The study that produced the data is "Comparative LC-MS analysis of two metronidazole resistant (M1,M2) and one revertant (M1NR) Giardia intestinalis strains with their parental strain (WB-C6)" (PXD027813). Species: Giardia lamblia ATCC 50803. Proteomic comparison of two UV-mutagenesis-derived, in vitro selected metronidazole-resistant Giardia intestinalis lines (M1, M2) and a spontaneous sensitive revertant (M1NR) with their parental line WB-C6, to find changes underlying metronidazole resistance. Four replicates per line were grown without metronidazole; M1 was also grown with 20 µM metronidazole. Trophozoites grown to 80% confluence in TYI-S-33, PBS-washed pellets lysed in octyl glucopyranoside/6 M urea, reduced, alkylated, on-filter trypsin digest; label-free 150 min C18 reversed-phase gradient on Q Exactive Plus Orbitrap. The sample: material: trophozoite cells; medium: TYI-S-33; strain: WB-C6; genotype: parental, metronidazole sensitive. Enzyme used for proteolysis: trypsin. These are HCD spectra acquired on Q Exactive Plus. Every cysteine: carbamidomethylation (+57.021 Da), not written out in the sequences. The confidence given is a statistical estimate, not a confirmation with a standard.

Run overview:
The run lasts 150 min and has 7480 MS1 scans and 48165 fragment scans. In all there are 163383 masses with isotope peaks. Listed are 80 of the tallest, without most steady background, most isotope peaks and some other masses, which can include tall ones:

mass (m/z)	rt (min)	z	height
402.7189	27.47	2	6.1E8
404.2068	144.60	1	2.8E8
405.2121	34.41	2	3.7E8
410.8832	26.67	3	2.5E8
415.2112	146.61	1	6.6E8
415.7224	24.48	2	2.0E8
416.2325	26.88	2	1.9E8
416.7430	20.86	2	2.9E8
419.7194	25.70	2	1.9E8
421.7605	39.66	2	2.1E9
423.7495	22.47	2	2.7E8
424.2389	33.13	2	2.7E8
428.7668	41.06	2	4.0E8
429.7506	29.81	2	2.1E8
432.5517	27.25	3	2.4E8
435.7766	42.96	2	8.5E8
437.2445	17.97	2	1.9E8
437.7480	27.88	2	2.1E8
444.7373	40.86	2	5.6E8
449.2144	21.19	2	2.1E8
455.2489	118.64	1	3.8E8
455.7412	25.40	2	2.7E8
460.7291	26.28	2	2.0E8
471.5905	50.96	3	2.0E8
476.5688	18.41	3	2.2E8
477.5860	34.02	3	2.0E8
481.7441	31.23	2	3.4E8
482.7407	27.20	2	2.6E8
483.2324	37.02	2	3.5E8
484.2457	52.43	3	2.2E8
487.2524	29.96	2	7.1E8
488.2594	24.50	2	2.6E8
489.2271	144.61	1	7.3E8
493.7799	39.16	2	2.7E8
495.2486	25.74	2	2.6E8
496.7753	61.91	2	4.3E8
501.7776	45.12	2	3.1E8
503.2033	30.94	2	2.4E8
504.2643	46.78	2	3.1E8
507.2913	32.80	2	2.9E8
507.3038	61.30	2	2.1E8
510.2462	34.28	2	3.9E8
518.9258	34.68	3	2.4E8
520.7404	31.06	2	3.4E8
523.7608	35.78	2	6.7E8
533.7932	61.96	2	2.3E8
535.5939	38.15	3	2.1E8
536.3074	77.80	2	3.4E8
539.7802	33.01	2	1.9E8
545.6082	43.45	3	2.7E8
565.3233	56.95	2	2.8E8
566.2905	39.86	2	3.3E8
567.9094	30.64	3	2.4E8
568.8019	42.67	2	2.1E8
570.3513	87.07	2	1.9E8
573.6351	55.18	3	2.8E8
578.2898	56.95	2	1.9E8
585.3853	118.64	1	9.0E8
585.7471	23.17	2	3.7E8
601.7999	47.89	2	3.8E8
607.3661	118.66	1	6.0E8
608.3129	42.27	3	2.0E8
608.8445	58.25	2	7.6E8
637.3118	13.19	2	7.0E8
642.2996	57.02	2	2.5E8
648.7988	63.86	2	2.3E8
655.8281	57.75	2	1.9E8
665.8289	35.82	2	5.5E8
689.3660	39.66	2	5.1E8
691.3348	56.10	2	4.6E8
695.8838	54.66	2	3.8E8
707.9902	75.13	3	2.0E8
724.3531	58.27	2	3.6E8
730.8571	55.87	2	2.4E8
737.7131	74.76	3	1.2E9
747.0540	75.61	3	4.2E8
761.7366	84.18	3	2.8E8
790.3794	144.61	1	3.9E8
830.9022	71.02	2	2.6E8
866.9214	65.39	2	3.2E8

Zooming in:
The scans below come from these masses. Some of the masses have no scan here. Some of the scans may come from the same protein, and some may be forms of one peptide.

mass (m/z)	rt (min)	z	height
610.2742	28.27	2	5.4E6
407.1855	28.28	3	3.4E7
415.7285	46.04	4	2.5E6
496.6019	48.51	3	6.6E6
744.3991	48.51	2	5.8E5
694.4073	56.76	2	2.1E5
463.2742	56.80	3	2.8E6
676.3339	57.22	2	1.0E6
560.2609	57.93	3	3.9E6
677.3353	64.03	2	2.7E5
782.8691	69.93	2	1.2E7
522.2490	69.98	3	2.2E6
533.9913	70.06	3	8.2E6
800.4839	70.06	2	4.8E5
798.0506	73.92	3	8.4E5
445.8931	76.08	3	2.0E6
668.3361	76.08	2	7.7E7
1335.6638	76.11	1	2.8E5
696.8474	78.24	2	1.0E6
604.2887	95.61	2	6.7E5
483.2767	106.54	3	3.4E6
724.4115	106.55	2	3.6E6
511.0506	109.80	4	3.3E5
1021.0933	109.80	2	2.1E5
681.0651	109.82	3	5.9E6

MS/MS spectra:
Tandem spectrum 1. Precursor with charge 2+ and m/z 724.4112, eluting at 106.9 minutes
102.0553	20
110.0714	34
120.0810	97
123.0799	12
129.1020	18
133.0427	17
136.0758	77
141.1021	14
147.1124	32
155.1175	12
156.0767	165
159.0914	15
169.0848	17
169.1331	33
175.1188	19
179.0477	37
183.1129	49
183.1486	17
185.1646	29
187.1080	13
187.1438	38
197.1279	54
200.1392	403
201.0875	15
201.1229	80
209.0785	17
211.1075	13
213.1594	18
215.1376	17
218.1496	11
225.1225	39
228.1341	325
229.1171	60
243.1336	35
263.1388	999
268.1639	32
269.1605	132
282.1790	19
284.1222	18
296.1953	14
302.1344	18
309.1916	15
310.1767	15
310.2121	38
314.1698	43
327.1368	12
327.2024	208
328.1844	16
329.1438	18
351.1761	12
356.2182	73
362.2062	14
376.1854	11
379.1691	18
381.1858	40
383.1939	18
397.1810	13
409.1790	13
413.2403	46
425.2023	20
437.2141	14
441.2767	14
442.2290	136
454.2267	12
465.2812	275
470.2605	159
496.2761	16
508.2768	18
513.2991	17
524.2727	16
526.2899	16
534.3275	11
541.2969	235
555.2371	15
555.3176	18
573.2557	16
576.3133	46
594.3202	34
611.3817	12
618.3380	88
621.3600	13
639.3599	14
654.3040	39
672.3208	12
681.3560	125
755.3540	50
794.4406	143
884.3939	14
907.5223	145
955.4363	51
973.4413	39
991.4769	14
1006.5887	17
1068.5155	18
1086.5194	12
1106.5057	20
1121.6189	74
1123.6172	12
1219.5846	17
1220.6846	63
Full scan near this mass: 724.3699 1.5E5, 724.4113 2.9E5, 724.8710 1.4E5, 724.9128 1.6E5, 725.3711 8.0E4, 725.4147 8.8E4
Peak identities:
ion	m/z
imm(E)	102.0553
imm(H)	110.0714
y1	156.0767
internal PV-28	169.1331
internal LS-18	183.1129
internal LV-28	185.1646
internal PV	197.1279
a2	200.1392
internal LS	201.1229
b2-17	211.1075
internal LV	213.1594
b2	228.1341
y2	269.1605
b3-18	309.1916
b3-17	310.1767
internal PVI	310.2121
internal VDV	314.1698
b3	327.2024
internal LVD	328.1844
b4-17	425.2023
b4	442.2290
y4	465.2812
a5	513.2991
b5-17	524.2727
b5	541.2969
y5-18	576.3133
y5	594.3202
y6	681.3560
y7	794.4406
y8	907.5223
y9	1006.5887
y10	1121.6189
y11	1220.6846
Leading candidate: NLVDVILSEPVIH
Confidence in the match: 99%
Close rivals: n/a

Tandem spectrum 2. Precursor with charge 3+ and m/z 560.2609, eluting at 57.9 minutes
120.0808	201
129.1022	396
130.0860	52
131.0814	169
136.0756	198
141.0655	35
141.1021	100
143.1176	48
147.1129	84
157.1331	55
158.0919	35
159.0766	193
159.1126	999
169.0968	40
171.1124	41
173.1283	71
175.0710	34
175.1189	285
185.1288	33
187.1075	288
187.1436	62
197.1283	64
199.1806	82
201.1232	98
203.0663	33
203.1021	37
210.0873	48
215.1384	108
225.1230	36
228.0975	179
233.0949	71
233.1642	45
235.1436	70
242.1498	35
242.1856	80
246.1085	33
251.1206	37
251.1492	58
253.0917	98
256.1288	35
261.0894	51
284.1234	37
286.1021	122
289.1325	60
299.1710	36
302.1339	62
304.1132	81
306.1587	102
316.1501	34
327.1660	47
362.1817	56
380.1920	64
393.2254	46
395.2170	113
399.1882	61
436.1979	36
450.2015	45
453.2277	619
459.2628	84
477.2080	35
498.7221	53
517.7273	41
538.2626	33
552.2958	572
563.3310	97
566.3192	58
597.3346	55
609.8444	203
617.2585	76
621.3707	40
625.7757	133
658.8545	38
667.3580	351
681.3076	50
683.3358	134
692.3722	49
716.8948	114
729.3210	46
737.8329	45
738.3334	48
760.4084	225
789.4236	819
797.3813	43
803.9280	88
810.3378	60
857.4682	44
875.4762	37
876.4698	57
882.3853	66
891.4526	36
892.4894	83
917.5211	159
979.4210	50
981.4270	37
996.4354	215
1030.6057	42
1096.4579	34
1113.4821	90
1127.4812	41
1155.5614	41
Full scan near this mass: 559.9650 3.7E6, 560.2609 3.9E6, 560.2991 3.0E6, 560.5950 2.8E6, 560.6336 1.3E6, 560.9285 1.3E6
Peak identities:
ion	m/z
imm(F)	120.0808
y1-17	158.0919
a2	159.1126
b2-18	169.0968
internal DS-28	175.0710
y1	175.1189
b2	187.1075
internal DS	203.0663
internal IH	251.1492
internal HD	253.0917
y2-17	289.1325
y2	306.1587
b3	316.1501
internal EIH-18	362.1817
internal EIH	380.1920
y3-17	436.1979
y3	453.2277
b9^2+	498.7221
y4	552.2958
y10-17^2+	617.2585
y10^2+	625.7757
y5	683.3358
y12-18^2+	737.8329
y12-18^2+ isotope	738.3334
y6	797.3813
y8-17	981.4270
b9	996.4354
y9-17	1096.4579
y9	1113.4821
b10	1127.4812
Leading candidate: SVEIHDSNNMVFMR
Confidence in the match: 99%
Close rivals: n/a
Another precursor seems to contribute: ASSVDSTLKPEAVFAR (3+, m/z 559.96): b2 159.0766, b3 246.1085, y3 393.2254, y5 563.3310, y6 692.3722, y7 789.4236, y8 917.5211, y9 1030.6057

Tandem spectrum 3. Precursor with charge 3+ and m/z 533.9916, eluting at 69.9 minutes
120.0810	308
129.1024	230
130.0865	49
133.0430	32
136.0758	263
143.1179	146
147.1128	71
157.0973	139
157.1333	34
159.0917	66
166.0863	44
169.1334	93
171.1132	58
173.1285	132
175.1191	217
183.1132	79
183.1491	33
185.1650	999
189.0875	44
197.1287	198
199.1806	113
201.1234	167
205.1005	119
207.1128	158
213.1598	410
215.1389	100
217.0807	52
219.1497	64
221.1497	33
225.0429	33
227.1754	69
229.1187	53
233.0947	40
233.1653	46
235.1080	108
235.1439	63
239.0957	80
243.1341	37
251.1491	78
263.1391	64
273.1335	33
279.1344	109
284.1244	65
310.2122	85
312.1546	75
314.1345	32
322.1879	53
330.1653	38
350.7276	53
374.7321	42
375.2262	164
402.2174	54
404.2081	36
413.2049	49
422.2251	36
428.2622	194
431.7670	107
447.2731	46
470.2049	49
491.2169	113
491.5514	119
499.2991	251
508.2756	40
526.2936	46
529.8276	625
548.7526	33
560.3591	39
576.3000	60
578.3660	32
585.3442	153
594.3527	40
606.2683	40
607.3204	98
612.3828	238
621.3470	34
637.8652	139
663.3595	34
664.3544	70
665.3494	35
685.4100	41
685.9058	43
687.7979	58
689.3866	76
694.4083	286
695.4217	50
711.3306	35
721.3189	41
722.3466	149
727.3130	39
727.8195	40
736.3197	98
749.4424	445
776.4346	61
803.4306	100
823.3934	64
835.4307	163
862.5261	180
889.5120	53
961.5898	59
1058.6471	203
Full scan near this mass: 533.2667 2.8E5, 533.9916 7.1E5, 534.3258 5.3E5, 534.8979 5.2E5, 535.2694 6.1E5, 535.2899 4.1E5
Peak identities:
ion	m/z
internal GV-28	129.1024
internal GV	157.0973
internal PV-28	169.1334
internal LS-28	173.1285
y1	175.1191
internal LS-18	183.1132
a2	185.1650
internal SE-28	189.0875
internal PV	197.1287
internal IL-28	199.1806
internal LS	201.1234
b2	213.1598
internal SE	217.0807
internal IL	227.1754
internal IH	251.1491
internal PVI	310.2122
internal LSE-18	312.1546
internal SEP	314.1345
internal HLA	322.1879
internal LSE	330.1653
y7^2+	375.2262
internal SEPV	413.2049
y4	428.2622
y8^2+	431.7670
internal PVIH	447.2731
y5	499.2991
y10^2+	529.8276
internal PVIHL	560.3591
y11-18^2+	585.3442
y11^2+	594.3527
y6	612.3828
y12^2+	637.8652
y13^2+	694.4083
y7	749.4424
y8	862.5261
y9	961.5898
y10	1058.6471
Leading candidate: VILSEPVIHLAPGVR
Confidence in the match: 99%
Close rivals: n/a

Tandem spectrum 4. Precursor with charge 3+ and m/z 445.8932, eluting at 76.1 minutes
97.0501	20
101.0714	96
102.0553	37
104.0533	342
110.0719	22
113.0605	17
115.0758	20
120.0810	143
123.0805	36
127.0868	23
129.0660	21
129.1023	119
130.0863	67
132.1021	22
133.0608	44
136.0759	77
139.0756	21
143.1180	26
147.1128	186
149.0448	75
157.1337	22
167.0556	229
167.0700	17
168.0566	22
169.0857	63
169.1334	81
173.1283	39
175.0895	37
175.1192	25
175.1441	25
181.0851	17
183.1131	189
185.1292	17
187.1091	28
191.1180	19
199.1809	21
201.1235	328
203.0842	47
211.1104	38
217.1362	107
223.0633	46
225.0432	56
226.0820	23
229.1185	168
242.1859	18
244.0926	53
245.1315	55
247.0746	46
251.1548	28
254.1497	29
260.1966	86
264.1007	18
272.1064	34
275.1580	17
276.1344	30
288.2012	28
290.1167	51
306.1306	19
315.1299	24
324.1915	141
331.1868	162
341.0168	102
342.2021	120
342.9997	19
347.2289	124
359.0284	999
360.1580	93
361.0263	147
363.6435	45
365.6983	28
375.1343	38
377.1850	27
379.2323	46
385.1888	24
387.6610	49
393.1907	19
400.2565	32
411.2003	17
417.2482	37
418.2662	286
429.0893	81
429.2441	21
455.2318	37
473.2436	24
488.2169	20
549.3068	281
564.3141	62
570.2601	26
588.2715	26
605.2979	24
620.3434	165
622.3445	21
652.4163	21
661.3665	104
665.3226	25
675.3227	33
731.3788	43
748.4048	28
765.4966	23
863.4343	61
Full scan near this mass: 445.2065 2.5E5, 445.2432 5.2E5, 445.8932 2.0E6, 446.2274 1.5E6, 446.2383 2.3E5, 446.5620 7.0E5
Peak identities:
ion	m/z
imm(Q)	101.0714
a1	102.0553
imm(M)	104.0533
y1-18	129.1023
y1-17	130.0863
y1	147.1128
a2	201.1235
b2-18	211.1104
b2	229.1185
y2-18	242.1859
y2	260.1966
internal MAS-18	272.1064
y5^2+	275.1580
internal MAS	290.1167
internal DQA	315.1299
b3-18	324.1915
b3	342.2021
y3	347.2289
internal LMD	360.1580
y7-18^2+	365.6983
internal MDQ	375.1343
y4-18	400.2565
y4	418.2662
b4-18	455.2318
b4	473.2436
internal LMDQ	488.2169
y5	549.3068
b5-18	570.2601
b5	588.2715
y6	620.3434
y7-17	731.3788
y7	748.4048
y8	863.4343
Leading candidate: EVLMDQAMASLK
Confidence in the match: 99%
Close rivals: n/a

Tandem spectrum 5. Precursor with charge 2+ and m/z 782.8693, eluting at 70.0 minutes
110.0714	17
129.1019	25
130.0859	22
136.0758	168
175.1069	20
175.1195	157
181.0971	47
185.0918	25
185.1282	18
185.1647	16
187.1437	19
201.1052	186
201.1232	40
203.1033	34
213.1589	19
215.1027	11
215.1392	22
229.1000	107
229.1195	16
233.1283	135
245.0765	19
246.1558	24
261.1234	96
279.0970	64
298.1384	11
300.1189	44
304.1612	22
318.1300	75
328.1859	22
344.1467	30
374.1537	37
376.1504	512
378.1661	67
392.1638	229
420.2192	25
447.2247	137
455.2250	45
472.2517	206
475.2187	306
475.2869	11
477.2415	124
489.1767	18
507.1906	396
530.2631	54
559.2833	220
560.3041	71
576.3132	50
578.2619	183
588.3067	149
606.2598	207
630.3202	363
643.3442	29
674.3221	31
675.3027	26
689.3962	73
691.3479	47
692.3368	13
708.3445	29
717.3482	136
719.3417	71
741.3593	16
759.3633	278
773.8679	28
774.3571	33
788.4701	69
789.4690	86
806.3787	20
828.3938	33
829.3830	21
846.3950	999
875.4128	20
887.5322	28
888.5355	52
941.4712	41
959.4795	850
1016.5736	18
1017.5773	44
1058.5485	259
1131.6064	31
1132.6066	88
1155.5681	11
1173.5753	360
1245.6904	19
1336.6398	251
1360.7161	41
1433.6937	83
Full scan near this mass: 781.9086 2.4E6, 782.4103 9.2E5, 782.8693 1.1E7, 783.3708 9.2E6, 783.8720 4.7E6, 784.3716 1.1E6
Peak identities:
ion	m/z
imm(Y)	136.0758
y1	175.1195
internal SP	185.0918
internal VL-28	185.1647
a2	201.1052
internal LS	201.1232
internal VL	213.1589
internal DV	215.1027
b2	229.1000
internal PY-28	233.1283
internal PY	261.1234
internal YD	279.0970
internal PAE	298.1384
y2	304.1612
internal DVL	328.1859
b3-18	374.1537
internal PYD	376.1504
internal YDV	378.1661
b3	392.1638
y4-17	455.2250
y4	472.2517
internal PYDV	475.2187
b4-18	489.1767
b4	507.1906
y5	559.2833
a5	578.2619
internal PYDVL	588.3067
b5	606.2598
y6	630.3202
a6	691.3479
y13-18^2+	708.3445
y13^2+	717.3482
b6	719.3417
y7-18	741.3593
y7	759.3633
p-18^2+	773.8679
p-17^2+	774.3571
b7	806.3787
y8	846.3950
y9-18	941.4712
y9	959.4795
y10	1058.5485
y11-18	1155.5681
y11	1173.5753
y12	1336.6398
y13	1433.6937
Leading candidate: MPYDVLSEASPAER
Confidence in the match: 99%
Close rivals: n/a

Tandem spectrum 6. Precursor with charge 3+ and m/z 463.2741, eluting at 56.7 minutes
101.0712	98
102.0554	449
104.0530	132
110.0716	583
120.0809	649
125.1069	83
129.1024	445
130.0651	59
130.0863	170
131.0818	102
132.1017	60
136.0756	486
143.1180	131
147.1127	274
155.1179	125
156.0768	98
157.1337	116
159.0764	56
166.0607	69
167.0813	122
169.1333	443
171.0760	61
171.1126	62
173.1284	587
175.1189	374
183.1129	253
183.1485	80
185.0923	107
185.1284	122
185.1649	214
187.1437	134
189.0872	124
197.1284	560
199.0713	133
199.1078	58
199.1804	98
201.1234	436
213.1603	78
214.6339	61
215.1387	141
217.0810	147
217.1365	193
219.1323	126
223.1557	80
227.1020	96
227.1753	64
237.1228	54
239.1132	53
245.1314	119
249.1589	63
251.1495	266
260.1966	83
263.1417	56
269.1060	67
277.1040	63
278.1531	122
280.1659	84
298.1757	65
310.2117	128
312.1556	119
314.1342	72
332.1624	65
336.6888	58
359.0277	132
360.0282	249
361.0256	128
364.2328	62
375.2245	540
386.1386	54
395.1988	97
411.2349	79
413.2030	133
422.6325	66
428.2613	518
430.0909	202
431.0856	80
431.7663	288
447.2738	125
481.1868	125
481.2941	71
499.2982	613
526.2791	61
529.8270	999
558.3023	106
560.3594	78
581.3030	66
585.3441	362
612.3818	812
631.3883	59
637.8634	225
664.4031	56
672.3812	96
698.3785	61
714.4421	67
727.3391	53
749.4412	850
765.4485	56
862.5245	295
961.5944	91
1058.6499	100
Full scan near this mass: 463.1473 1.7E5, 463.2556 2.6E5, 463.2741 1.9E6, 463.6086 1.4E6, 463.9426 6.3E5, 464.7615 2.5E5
Compared with scan 3, this peptide measures about 212.15 Da lighter. The peaks in common include that scan's y7, y7^2+, y8, y8^2+, y9, y10, y10^2+ and y12^2+.
Peak identities:
ion	m/z
imm(E)	102.0554
imm(H)	110.0716
internal LA-28	157.1337
internal PV-28	169.1333
a2	173.1284
y1	175.1189
b2-18	183.1129
internal LA	185.1284
internal VI-28	185.1649
internal SE-28	189.0872
internal PV	197.1284
internal SE-18	199.0713
internal EP-28	199.1078
b2	201.1234
internal VI	213.1603
y4^2+	214.6339
internal SE	217.0810
internal IH-28	223.1557
internal EP	227.1020
internal IH	251.1495
internal PVI	310.2117
b3-18	312.1556
internal SEP	314.1342
internal IHL	364.2328
y7^2+	375.2245
y4-17	411.2349
internal SEPV	413.2030
y4	428.2613
y8^2+	431.7663
internal PVIH	447.2738
y5	499.2982
y10^2+	529.8270
internal PVIHL	560.3594
y11-18^2+	585.3441
y6	612.3818
internal PVIHLA	631.3883
y12^2+	637.8634
y7	749.4412
y8	862.5245
y9	961.5944
y10	1058.6499
Leading candidate: LSEPVIHLAPGVR
Confidence in the match: 99%
Close rivals: n/a

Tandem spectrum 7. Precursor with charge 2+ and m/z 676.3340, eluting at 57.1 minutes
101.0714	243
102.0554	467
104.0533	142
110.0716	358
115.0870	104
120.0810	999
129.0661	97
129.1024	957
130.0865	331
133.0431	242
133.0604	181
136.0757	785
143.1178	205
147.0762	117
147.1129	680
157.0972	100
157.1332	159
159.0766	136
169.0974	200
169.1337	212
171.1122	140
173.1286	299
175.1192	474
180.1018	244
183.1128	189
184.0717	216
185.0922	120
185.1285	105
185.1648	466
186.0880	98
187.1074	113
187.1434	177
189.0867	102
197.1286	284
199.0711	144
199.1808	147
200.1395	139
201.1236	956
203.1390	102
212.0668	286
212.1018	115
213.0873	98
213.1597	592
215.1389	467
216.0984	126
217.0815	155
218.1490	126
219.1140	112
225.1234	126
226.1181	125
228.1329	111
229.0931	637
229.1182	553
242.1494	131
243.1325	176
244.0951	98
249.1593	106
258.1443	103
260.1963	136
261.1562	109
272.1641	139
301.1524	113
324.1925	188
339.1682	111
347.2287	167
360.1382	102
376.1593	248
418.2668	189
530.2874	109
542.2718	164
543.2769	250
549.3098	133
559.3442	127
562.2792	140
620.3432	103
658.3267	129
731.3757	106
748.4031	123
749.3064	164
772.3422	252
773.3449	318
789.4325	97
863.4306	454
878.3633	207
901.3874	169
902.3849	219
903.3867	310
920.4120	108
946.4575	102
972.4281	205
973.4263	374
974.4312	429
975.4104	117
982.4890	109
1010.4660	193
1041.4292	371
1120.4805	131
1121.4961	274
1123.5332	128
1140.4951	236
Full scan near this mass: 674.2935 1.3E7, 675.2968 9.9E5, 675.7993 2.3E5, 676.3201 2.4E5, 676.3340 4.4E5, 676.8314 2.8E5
Against scan 4, the neutral mass is about 16.00 Da heavier. The peaks in common include that scan's y1, y2, y3, y4, y5, y6, y7 and y8.
Peak identities:
ion	m/z
imm(Q)	101.0714
a1	102.0554
imm(M)	104.0533
y1-18	129.1024
y1-17	130.0865
y1	147.1129
a2	201.1236
b2	229.1182
y2	260.1963
b3-18	324.1925
y3	347.2287
y4	418.2668
y5	549.3098
y10^2+	562.2792
y6	620.3432
y7-17	731.3757
y7	748.4031
y8	863.4306
y9	1010.4660
Leading candidate: EVLM(ox)DQAMASLK
Confidence in the match: 99%
Close rivals: n/a

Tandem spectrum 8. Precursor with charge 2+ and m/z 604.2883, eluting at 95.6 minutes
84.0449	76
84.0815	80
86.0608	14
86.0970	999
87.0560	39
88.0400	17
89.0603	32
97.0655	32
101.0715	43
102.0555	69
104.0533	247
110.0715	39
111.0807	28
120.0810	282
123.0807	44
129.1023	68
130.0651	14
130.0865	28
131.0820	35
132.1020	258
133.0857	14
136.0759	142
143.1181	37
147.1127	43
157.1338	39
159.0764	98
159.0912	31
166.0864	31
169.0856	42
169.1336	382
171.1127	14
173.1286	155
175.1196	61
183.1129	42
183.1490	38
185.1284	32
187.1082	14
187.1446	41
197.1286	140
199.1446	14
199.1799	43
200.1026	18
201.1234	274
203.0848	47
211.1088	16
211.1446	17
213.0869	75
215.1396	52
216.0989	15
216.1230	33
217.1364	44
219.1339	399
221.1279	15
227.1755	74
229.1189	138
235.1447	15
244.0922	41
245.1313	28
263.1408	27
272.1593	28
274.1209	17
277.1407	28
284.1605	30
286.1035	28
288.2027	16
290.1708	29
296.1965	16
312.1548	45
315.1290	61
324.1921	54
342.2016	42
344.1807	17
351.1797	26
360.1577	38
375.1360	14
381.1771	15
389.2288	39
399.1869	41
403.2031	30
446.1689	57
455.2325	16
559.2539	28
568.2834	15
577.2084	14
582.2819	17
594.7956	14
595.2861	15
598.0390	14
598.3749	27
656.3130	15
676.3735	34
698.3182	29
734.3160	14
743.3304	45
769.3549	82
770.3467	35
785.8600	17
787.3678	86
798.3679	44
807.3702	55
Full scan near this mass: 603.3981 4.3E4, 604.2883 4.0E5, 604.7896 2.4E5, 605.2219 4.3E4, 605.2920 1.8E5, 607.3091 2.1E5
Against scan 4, the neutral mass is about 128.10 Da lighter. The peaks in common include that scan's b2 and b3. Moved by the same mass: scan 4's y2 to 132.1020 (y1 here), y3 to 219.1339 (y2 here), y4 to 290.1708 (y3 here).
Peak identities:
ion	m/z
imm(E-18)	84.0449
imm(L/I)	86.0970
imm(D)	88.0400
imm(Q)	101.0715
a1	102.0555
imm(M)	104.0533
internal AS-28	131.0820
y1	132.1020
internal AS	159.0764
internal QA	200.1026
a2	201.1234
internal AM	203.0848
b2-18	211.1088
internal DQ-28	216.0989
internal LM-28	217.1364
y2	219.1339
b2	229.1189
internal DQ	244.0922
internal LM	245.1313
y3-18	272.1593
internal AMA	274.1209
y3	290.1708
internal DQA	315.1290
b3-18	324.1921
b3	342.2016
internal LMD	360.1577
internal MDQ	375.1360
y4-18	403.2031
internal MDQA	446.1689
b4-18	455.2325
p-18^2+	595.2861
b6-18	698.3182
b7-18	769.3549
b7-17	770.3467
b7	787.3678
Leading candidate: EVLMDQAMASL
Confidence in the match: 99%
Close rivals: n/a

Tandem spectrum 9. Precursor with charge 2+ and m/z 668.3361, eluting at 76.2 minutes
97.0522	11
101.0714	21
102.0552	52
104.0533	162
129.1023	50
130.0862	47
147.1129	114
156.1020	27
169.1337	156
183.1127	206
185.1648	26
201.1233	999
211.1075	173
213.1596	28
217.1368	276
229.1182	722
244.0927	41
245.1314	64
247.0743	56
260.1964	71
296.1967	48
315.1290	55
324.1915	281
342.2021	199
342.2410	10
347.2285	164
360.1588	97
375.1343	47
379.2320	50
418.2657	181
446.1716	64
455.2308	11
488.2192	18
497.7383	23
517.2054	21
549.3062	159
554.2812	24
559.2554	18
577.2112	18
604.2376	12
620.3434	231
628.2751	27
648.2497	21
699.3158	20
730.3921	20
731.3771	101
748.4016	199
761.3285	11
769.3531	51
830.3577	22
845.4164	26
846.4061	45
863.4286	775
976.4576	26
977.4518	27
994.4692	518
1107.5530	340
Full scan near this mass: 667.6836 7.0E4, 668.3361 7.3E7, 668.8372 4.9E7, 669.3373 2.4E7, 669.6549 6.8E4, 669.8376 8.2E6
The same neutral mass as scan 4, at another charge and at about the same time. Recurring here: that scan's y1, y2, y3, y4, y5, y6, y7 and y8.
Peak identities:
ion	m/z
imm(Q)	101.0714
a1	102.0552
imm(M)	104.0533
y1-18	129.1023
y1-17	130.0862
y1	147.1129
internal VL-28	185.1648
a2	201.1233
b2-18	211.1075
internal VL	213.1596
internal LM-28	217.1368
b2	229.1182
internal DQ	244.0927
internal LM	245.1314
internal MD	247.0743
y2	260.1964
internal DQA	315.1290
b3-18	324.1915
b3	342.2021
y3	347.2285
internal LMD	360.1588
internal MDQ	375.1343
y4	418.2657
internal MDQA	446.1716
b4-18	455.2308
internal LMDQ	488.2192
y9^2+	497.7383
y5	549.3062
y10^2+	554.2812
y6	620.3434
y7-18	730.3921
y7-17	731.3771
y7	748.4016
b7-18	769.3531
y8-18	845.4164
y8-17	846.4061
y8	863.4286
y9-18	976.4576
y9-17	977.4518
y9	994.4692
y10	1107.5530
Leading candidate: EVLMDQAMASLK
Confidence in the match: 99%
Close rivals: n/a

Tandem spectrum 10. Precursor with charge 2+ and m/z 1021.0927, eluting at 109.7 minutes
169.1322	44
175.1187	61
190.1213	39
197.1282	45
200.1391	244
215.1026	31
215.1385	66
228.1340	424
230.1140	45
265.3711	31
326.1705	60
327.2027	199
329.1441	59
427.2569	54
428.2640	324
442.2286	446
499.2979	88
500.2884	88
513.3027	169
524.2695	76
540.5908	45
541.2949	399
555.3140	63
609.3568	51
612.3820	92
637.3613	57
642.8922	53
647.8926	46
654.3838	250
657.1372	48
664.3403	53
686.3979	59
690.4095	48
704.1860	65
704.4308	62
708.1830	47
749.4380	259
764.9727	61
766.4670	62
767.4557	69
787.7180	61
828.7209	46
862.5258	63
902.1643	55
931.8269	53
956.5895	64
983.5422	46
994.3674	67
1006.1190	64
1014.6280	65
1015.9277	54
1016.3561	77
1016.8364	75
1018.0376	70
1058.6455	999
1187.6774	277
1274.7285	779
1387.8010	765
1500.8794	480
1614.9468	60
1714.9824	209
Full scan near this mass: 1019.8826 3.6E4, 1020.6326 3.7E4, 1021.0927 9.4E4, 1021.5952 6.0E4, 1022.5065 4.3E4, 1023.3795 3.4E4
Against scan 3, the neutral mass is about 441.22 Da heavier. The peaks in common include that scan's y1, y4, y5, y6, y7, y8 and y10. Moved by the same mass: that scan's b2 to 654.3838 (b6 here).
Peak identities:
ion	m/z
internal PV-28	169.1322
y1	175.1187
internal PV	197.1282
a2	200.1391
internal VD	215.1026
b2	228.1340
internal EPV	326.1705
b3	327.2027
internal LVDV	427.2569
y4	428.2640
b4	442.2286
y5	499.2979
a5	513.3027
b5-17	524.2695
b5	541.2949
y6	612.3820
b6-17	637.3613
b6	654.3838
y7	749.4380
b7	767.4557
y8	862.5258
b9	983.5422
y10	1058.6455
y11	1187.6774
y12	1274.7285
y13	1387.8010
y14	1500.8794
y16	1714.9824
Leading candidate: NLVDVILSEPVIHLAPGVR
Confidence in the match: 99%
Close rivals: n/a

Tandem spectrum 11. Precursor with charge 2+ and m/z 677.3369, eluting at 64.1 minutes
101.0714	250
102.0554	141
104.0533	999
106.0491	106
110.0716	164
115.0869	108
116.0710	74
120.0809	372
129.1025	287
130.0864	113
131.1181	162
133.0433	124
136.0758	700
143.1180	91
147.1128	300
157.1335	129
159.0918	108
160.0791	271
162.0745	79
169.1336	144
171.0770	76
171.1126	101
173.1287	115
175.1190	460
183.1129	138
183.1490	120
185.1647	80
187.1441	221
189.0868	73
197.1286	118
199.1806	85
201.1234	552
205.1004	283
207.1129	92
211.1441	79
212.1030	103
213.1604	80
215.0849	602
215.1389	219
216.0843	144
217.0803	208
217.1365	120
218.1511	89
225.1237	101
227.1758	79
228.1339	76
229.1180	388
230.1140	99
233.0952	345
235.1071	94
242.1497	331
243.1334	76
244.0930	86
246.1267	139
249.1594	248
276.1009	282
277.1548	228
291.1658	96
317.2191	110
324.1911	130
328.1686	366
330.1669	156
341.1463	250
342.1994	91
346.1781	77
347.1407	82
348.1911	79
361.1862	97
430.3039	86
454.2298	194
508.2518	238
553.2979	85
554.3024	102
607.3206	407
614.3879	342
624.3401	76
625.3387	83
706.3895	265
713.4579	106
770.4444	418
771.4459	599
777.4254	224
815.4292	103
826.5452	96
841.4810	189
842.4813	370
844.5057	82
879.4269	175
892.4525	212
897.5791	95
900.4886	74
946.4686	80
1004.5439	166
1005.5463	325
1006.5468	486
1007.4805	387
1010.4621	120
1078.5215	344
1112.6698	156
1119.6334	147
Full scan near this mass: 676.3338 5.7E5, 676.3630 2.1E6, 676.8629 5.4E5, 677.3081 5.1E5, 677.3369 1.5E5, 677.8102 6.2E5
Peak identities:
ion	m/z
imm(Q)	101.0714
a1	102.0554
imm(M)	104.0533
y1-18	129.1025
y1-17	130.0864
y1	147.1128
a2	201.1234
b2	229.1180
b3-18	324.1911
b3	342.1994
y8-64	815.4292
y8	879.4269
y9-64	946.4686
y9	1010.4621
Leading candidate: EVLMDQAM(ox)ASLK picked at isotope +2
Confidence in the match: 45%
Close rivals: something else (55%)

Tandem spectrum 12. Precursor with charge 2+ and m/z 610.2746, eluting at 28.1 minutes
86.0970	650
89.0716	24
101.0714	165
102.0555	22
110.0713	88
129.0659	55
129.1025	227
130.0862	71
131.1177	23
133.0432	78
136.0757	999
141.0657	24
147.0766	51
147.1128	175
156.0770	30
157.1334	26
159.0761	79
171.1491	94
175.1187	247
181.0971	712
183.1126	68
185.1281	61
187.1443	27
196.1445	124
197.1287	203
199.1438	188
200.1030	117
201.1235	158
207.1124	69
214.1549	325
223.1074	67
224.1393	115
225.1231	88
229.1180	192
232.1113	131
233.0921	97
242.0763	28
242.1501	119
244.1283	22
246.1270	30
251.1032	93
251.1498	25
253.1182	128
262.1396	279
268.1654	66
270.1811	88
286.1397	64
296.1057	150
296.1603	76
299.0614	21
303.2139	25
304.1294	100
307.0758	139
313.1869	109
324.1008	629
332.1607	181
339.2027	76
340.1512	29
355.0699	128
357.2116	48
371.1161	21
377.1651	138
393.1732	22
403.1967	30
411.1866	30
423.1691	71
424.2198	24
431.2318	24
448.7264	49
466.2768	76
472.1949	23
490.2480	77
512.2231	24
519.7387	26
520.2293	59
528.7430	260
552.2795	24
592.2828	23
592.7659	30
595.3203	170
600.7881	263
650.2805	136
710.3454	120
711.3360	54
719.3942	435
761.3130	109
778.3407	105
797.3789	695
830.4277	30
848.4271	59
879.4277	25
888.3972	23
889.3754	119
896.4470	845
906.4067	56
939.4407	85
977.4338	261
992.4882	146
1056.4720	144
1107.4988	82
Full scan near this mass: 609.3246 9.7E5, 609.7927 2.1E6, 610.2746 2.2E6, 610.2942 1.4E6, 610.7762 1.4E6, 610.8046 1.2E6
Peak identities:
ion	m/z
imm(E)	102.0555
imm(C(cam))	133.0432
imm(Y)	136.0757
y1	175.1187
a2	296.1057
y2	303.2139
b2	324.1008
b3	423.1691
y7^2+	448.7264
y3	466.2768
y8-18^2+	519.7387
y8-17^2+	520.2293
y8^2+	528.7430
y4	595.3203
y5	710.3454
y6	797.3789
y7-17	879.4277
y7	896.4470
y8	1056.4720
Leading candidate: YCVSDEYKR
Confidence in the match: 99%
Close rivals: n/a
Another precursor seems to contribute: QLAQQCLDDK (2+, m/z 609.79): y1 147.1128, b2 242.1501, y2 262.1396, b3 313.1869, y3 377.1651, y4 490.2480, y5 650.2805, y6 778.3407, y8 977.4338

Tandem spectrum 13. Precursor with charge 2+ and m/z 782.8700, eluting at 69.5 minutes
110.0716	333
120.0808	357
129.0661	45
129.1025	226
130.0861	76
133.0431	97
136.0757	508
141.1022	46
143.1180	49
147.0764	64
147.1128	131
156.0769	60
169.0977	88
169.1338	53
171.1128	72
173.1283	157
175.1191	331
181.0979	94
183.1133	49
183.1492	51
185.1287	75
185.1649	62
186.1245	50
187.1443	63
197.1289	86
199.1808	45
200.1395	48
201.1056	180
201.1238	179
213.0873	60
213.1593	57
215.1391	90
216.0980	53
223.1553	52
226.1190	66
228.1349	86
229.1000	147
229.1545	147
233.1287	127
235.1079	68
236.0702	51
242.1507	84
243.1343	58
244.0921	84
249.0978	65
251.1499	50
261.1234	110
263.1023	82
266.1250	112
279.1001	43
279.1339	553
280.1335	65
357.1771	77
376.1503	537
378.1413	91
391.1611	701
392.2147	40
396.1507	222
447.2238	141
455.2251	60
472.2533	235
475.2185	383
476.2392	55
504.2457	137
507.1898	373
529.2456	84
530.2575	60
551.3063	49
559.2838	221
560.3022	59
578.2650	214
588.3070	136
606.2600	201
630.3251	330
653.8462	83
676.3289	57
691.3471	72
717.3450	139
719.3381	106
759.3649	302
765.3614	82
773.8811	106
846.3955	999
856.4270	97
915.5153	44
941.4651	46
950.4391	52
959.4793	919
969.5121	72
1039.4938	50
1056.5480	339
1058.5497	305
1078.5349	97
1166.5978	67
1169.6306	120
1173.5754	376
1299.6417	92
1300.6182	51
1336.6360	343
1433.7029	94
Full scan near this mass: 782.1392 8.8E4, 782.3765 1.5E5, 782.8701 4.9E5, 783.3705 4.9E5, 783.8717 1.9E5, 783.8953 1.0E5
Same precursor as scan 5. Shared peaks include scan 5's y7, y8, y9, y10, y11, y12, y13 and y13^2+.
Peak identities:
ion	m/z
imm(Y)	136.0757
internal PA-28	141.1022
internal PA	169.0977
internal LS-28	173.1283
y1	175.1191
internal LS-18	183.1133
internal VL-28	185.1649
a2	201.1056
internal LS	201.1238
internal VL	213.1593
b2	229.1000
internal PY-28	233.1287
internal PY	261.1234
internal YD	279.1001
internal PYD	376.1503
y4-17	455.2251
y4	472.2533
internal PYDV	475.2185
b4	507.1898
y5	559.2838
a5	578.2650
internal PYDVL	588.3070
b5	606.2600
y6	630.3251
a6	691.3471
y13^2+	717.3450
b6	719.3381
y7	759.3649
y8	846.3955
y9-18	941.4651
y9	959.4793
y10	1058.5497
y11	1173.5754
y12	1336.6360
y13	1433.7029
Leading candidate: MPYDVLSEASPAER
Confidence in the match: 99%
Close rivals: n/a

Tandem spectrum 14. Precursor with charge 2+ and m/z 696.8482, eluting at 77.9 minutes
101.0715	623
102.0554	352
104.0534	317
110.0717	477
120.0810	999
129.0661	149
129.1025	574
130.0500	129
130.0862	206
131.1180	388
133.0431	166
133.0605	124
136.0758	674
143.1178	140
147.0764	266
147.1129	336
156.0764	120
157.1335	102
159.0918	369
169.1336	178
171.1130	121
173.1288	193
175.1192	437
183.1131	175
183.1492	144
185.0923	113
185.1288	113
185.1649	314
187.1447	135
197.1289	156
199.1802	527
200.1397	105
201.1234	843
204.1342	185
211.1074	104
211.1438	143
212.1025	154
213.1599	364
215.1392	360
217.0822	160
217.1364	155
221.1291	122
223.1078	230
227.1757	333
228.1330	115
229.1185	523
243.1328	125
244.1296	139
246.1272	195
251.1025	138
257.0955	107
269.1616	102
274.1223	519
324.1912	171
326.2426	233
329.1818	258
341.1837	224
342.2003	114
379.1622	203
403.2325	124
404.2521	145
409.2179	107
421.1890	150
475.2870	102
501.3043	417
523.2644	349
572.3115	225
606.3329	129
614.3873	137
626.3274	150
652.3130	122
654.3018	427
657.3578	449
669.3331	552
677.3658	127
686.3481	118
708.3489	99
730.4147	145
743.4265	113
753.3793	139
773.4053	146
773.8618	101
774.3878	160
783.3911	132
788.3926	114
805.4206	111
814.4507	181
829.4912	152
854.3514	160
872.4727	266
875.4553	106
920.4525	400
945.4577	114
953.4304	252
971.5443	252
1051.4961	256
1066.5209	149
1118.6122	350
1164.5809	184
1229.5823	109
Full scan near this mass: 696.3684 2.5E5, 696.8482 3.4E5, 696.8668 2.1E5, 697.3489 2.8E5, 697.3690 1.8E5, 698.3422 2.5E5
Peak identities: -
Leading candidate: no reliable match

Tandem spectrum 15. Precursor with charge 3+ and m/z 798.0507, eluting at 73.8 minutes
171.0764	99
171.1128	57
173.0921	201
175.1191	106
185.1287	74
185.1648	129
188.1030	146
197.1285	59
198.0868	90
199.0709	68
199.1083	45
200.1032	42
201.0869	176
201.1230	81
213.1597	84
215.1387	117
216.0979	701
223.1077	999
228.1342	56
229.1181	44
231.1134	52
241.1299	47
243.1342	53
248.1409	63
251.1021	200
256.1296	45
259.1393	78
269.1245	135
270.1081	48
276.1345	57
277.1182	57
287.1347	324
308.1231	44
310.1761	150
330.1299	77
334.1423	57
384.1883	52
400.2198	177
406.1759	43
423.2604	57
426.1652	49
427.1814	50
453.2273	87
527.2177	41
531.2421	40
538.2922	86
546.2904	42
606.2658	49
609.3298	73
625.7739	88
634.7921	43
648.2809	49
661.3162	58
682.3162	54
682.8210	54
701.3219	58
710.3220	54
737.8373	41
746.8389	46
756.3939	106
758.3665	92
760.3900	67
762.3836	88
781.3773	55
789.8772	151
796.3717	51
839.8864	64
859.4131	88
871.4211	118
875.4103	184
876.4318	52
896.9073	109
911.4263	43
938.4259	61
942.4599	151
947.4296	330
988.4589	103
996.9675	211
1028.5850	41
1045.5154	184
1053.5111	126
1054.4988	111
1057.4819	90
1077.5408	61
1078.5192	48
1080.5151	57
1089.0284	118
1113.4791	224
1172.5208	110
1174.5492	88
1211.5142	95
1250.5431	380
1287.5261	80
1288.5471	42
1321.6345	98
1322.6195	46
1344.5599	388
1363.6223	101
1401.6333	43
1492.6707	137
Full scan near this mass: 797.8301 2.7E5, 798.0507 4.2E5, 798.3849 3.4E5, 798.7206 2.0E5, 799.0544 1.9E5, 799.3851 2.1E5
Relative to scan 2, the neutral mass is about 713.37 Da heavier. Recurring here: scan 2's y1, y3, y9 and y10^2+.
Peak identities:
ion	m/z
internal TA	173.0921
y1	175.1191
internal AL	185.1287
internal LV-28	185.1648
a2	188.1030
b2-18	198.0868
b2-17	199.0709
internal VT	201.1230
internal LV	213.1597
internal EI-28	215.1387
b2	216.0979
internal VE	229.1181
internal EI	243.1342
a3	259.1393
b3-18	269.1245
b3-17	270.1081
b3	287.1347
b4	400.2198
y3	453.2273
y10^2+	625.7739
y11^2+	682.3162
y11^2+ isotope	682.8210
y12-18^2+	737.8373
y12^2+	746.8389
b15-17^2+	789.8772
y13^2+	796.3717
y14^2+	839.8864
y15^2+	896.9073
y7	911.4263
y16-18^2+	938.4259
y16^2+	947.4296
y17-17^2+	988.4589
y17^2+	996.9675
y18^2+	1053.5111
y19-17^2+	1080.5151
y19^2+	1089.0284
y9	1113.4791
y10	1250.5431
y11	1363.6223
y12	1492.6707
Leading candidate: NTALVTNSVEIHDSNNMVFMR
Confidence in the match: 99%
Close rivals: n/a
Another precursor seems to contribute: QFFEGIDVDSSAGPK (2+, m/z 798.88): b2 276.1345, y6 546.2904, y7 661.3162, y9 875.4103, y11 1045.5154, y13 1321.6345

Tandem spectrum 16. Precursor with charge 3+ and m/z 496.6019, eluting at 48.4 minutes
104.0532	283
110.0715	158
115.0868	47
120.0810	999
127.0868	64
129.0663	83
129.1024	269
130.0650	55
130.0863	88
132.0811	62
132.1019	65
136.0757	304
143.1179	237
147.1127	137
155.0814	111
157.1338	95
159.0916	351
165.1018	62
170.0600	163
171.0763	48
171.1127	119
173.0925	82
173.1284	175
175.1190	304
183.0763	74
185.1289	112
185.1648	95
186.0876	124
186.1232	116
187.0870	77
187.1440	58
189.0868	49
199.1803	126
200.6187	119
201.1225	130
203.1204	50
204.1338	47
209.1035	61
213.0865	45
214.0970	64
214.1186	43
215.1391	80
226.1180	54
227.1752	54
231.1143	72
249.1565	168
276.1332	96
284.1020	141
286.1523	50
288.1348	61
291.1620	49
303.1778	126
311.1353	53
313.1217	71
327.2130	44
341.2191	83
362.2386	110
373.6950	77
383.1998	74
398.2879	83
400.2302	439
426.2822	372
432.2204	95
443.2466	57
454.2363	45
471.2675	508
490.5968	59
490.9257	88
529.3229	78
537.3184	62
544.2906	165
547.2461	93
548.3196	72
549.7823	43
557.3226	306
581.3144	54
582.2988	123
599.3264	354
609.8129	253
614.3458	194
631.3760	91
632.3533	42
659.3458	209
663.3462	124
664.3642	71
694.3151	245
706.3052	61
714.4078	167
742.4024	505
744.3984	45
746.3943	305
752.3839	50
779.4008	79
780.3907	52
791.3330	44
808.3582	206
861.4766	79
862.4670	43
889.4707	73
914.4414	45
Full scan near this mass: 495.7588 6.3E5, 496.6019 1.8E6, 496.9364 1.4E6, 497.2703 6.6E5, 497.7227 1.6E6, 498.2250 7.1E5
Peak identities:
ion	m/z
imm(M)	104.0532
imm(F)	120.0810
internal GI-28	143.1179
internal GI	171.1127
y1	175.1190
internal GQ	186.0876
y3^2+	200.6187
internal VM-28	203.1204
internal PQ	226.1180
internal VM	231.1143
internal QF	276.1332
y2-17	286.1523
y2	303.1778
b3	327.2130
y3-17	383.1998
a4	398.2879
y3	400.2302
b4	426.2822
y4-17	454.2363
y4	471.2675
p-18^3+	490.5968
p-17^3+	490.9257
b5	557.3226
y5-17	582.2988
y5	599.3264
b6	614.3458
a7	714.4078
b7	742.4024
p^2+	744.3984
y6	746.3943
a8	861.4766
b8	889.4707
y8-17	914.4414
Leading candidate: RGIVMGQFQAPQR
Confidence in the match: 99%
Close rivals: n/a

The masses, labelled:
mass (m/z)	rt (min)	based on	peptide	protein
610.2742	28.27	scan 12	YCVSDEYKR	Arginine deiminase (E2RU36)
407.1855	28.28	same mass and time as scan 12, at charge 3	YCVSDEYKR	Arginine deiminase (E2RU36)
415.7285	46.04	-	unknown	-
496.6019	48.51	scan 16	RGIVMGQFQAPQR	Arginine deiminase (E2RU36)
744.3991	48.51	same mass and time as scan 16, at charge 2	RGIVMGQFQAPQR	Arginine deiminase (E2RU36)
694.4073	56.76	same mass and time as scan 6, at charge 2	LSEPVIHLAPGVR	Arginine deiminase (E2RU36)
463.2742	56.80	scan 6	LSEPVIHLAPGVR	Arginine deiminase (E2RU36)
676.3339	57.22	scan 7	EVLM(ox)DQAMASLK	Arginine deiminase (E2RU36)
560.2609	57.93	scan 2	SVEIHDSNNMVFMR	Arginine deiminase (E2RU36)
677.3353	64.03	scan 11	EVLMDQAM(ox)ASLK picked at isotope +2 (only a guess)	Arginine deiminase (E2RU36), if the peptide is right
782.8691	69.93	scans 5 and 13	MPYDVLSEASPAER	Arginine deiminase (E2RU36)
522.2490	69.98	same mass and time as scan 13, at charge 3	MPYDVLSEASPAER	Arginine deiminase (E2RU36)
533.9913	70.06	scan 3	VILSEPVIHLAPGVR	Arginine deiminase (E2RU36)
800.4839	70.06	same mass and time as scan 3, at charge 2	VILSEPVIHLAPGVR	Arginine deiminase (E2RU36)
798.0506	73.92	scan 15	NTALVTNSVEIHDSNNMVFMR	Arginine deiminase (E2RU36)
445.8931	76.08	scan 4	EVLMDQAMASLK	Arginine deiminase (E2RU36)
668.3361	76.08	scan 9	EVLMDQAMASLK	Arginine deiminase (E2RU36)
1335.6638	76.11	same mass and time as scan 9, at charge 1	EVLMDQAMASLK	Arginine deiminase (E2RU36)
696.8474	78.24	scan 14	unknown	-
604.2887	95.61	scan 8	EVLMDQAMASL	Arginine deiminase (E2RU36)
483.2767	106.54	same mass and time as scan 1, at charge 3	NLVDVILSEPVIH	Arginine deiminase (E2RU36)
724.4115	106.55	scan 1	NLVDVILSEPVIH	Arginine deiminase (E2RU36)
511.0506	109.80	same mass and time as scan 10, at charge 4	NLVDVILSEPVIHLAPGVR	Arginine deiminase (E2RU36)
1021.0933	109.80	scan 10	NLVDVILSEPVIHLAPGVR	Arginine deiminase (E2RU36)
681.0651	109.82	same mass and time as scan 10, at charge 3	NLVDVILSEPVIHLAPGVR	Arginine deiminase (E2RU36)

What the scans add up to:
- Scans 1, 2, 3, 4, 5, 6, 7, 8, 9, 10, 12, 13, 15 and 16: 11 peptides of Arginine deiminase (GL50803_00112103, E2RU36). These scans cover residues 76-101, 117-125, 135-174 and 182-194 of its 580 residues. Scan 11 may belong here too.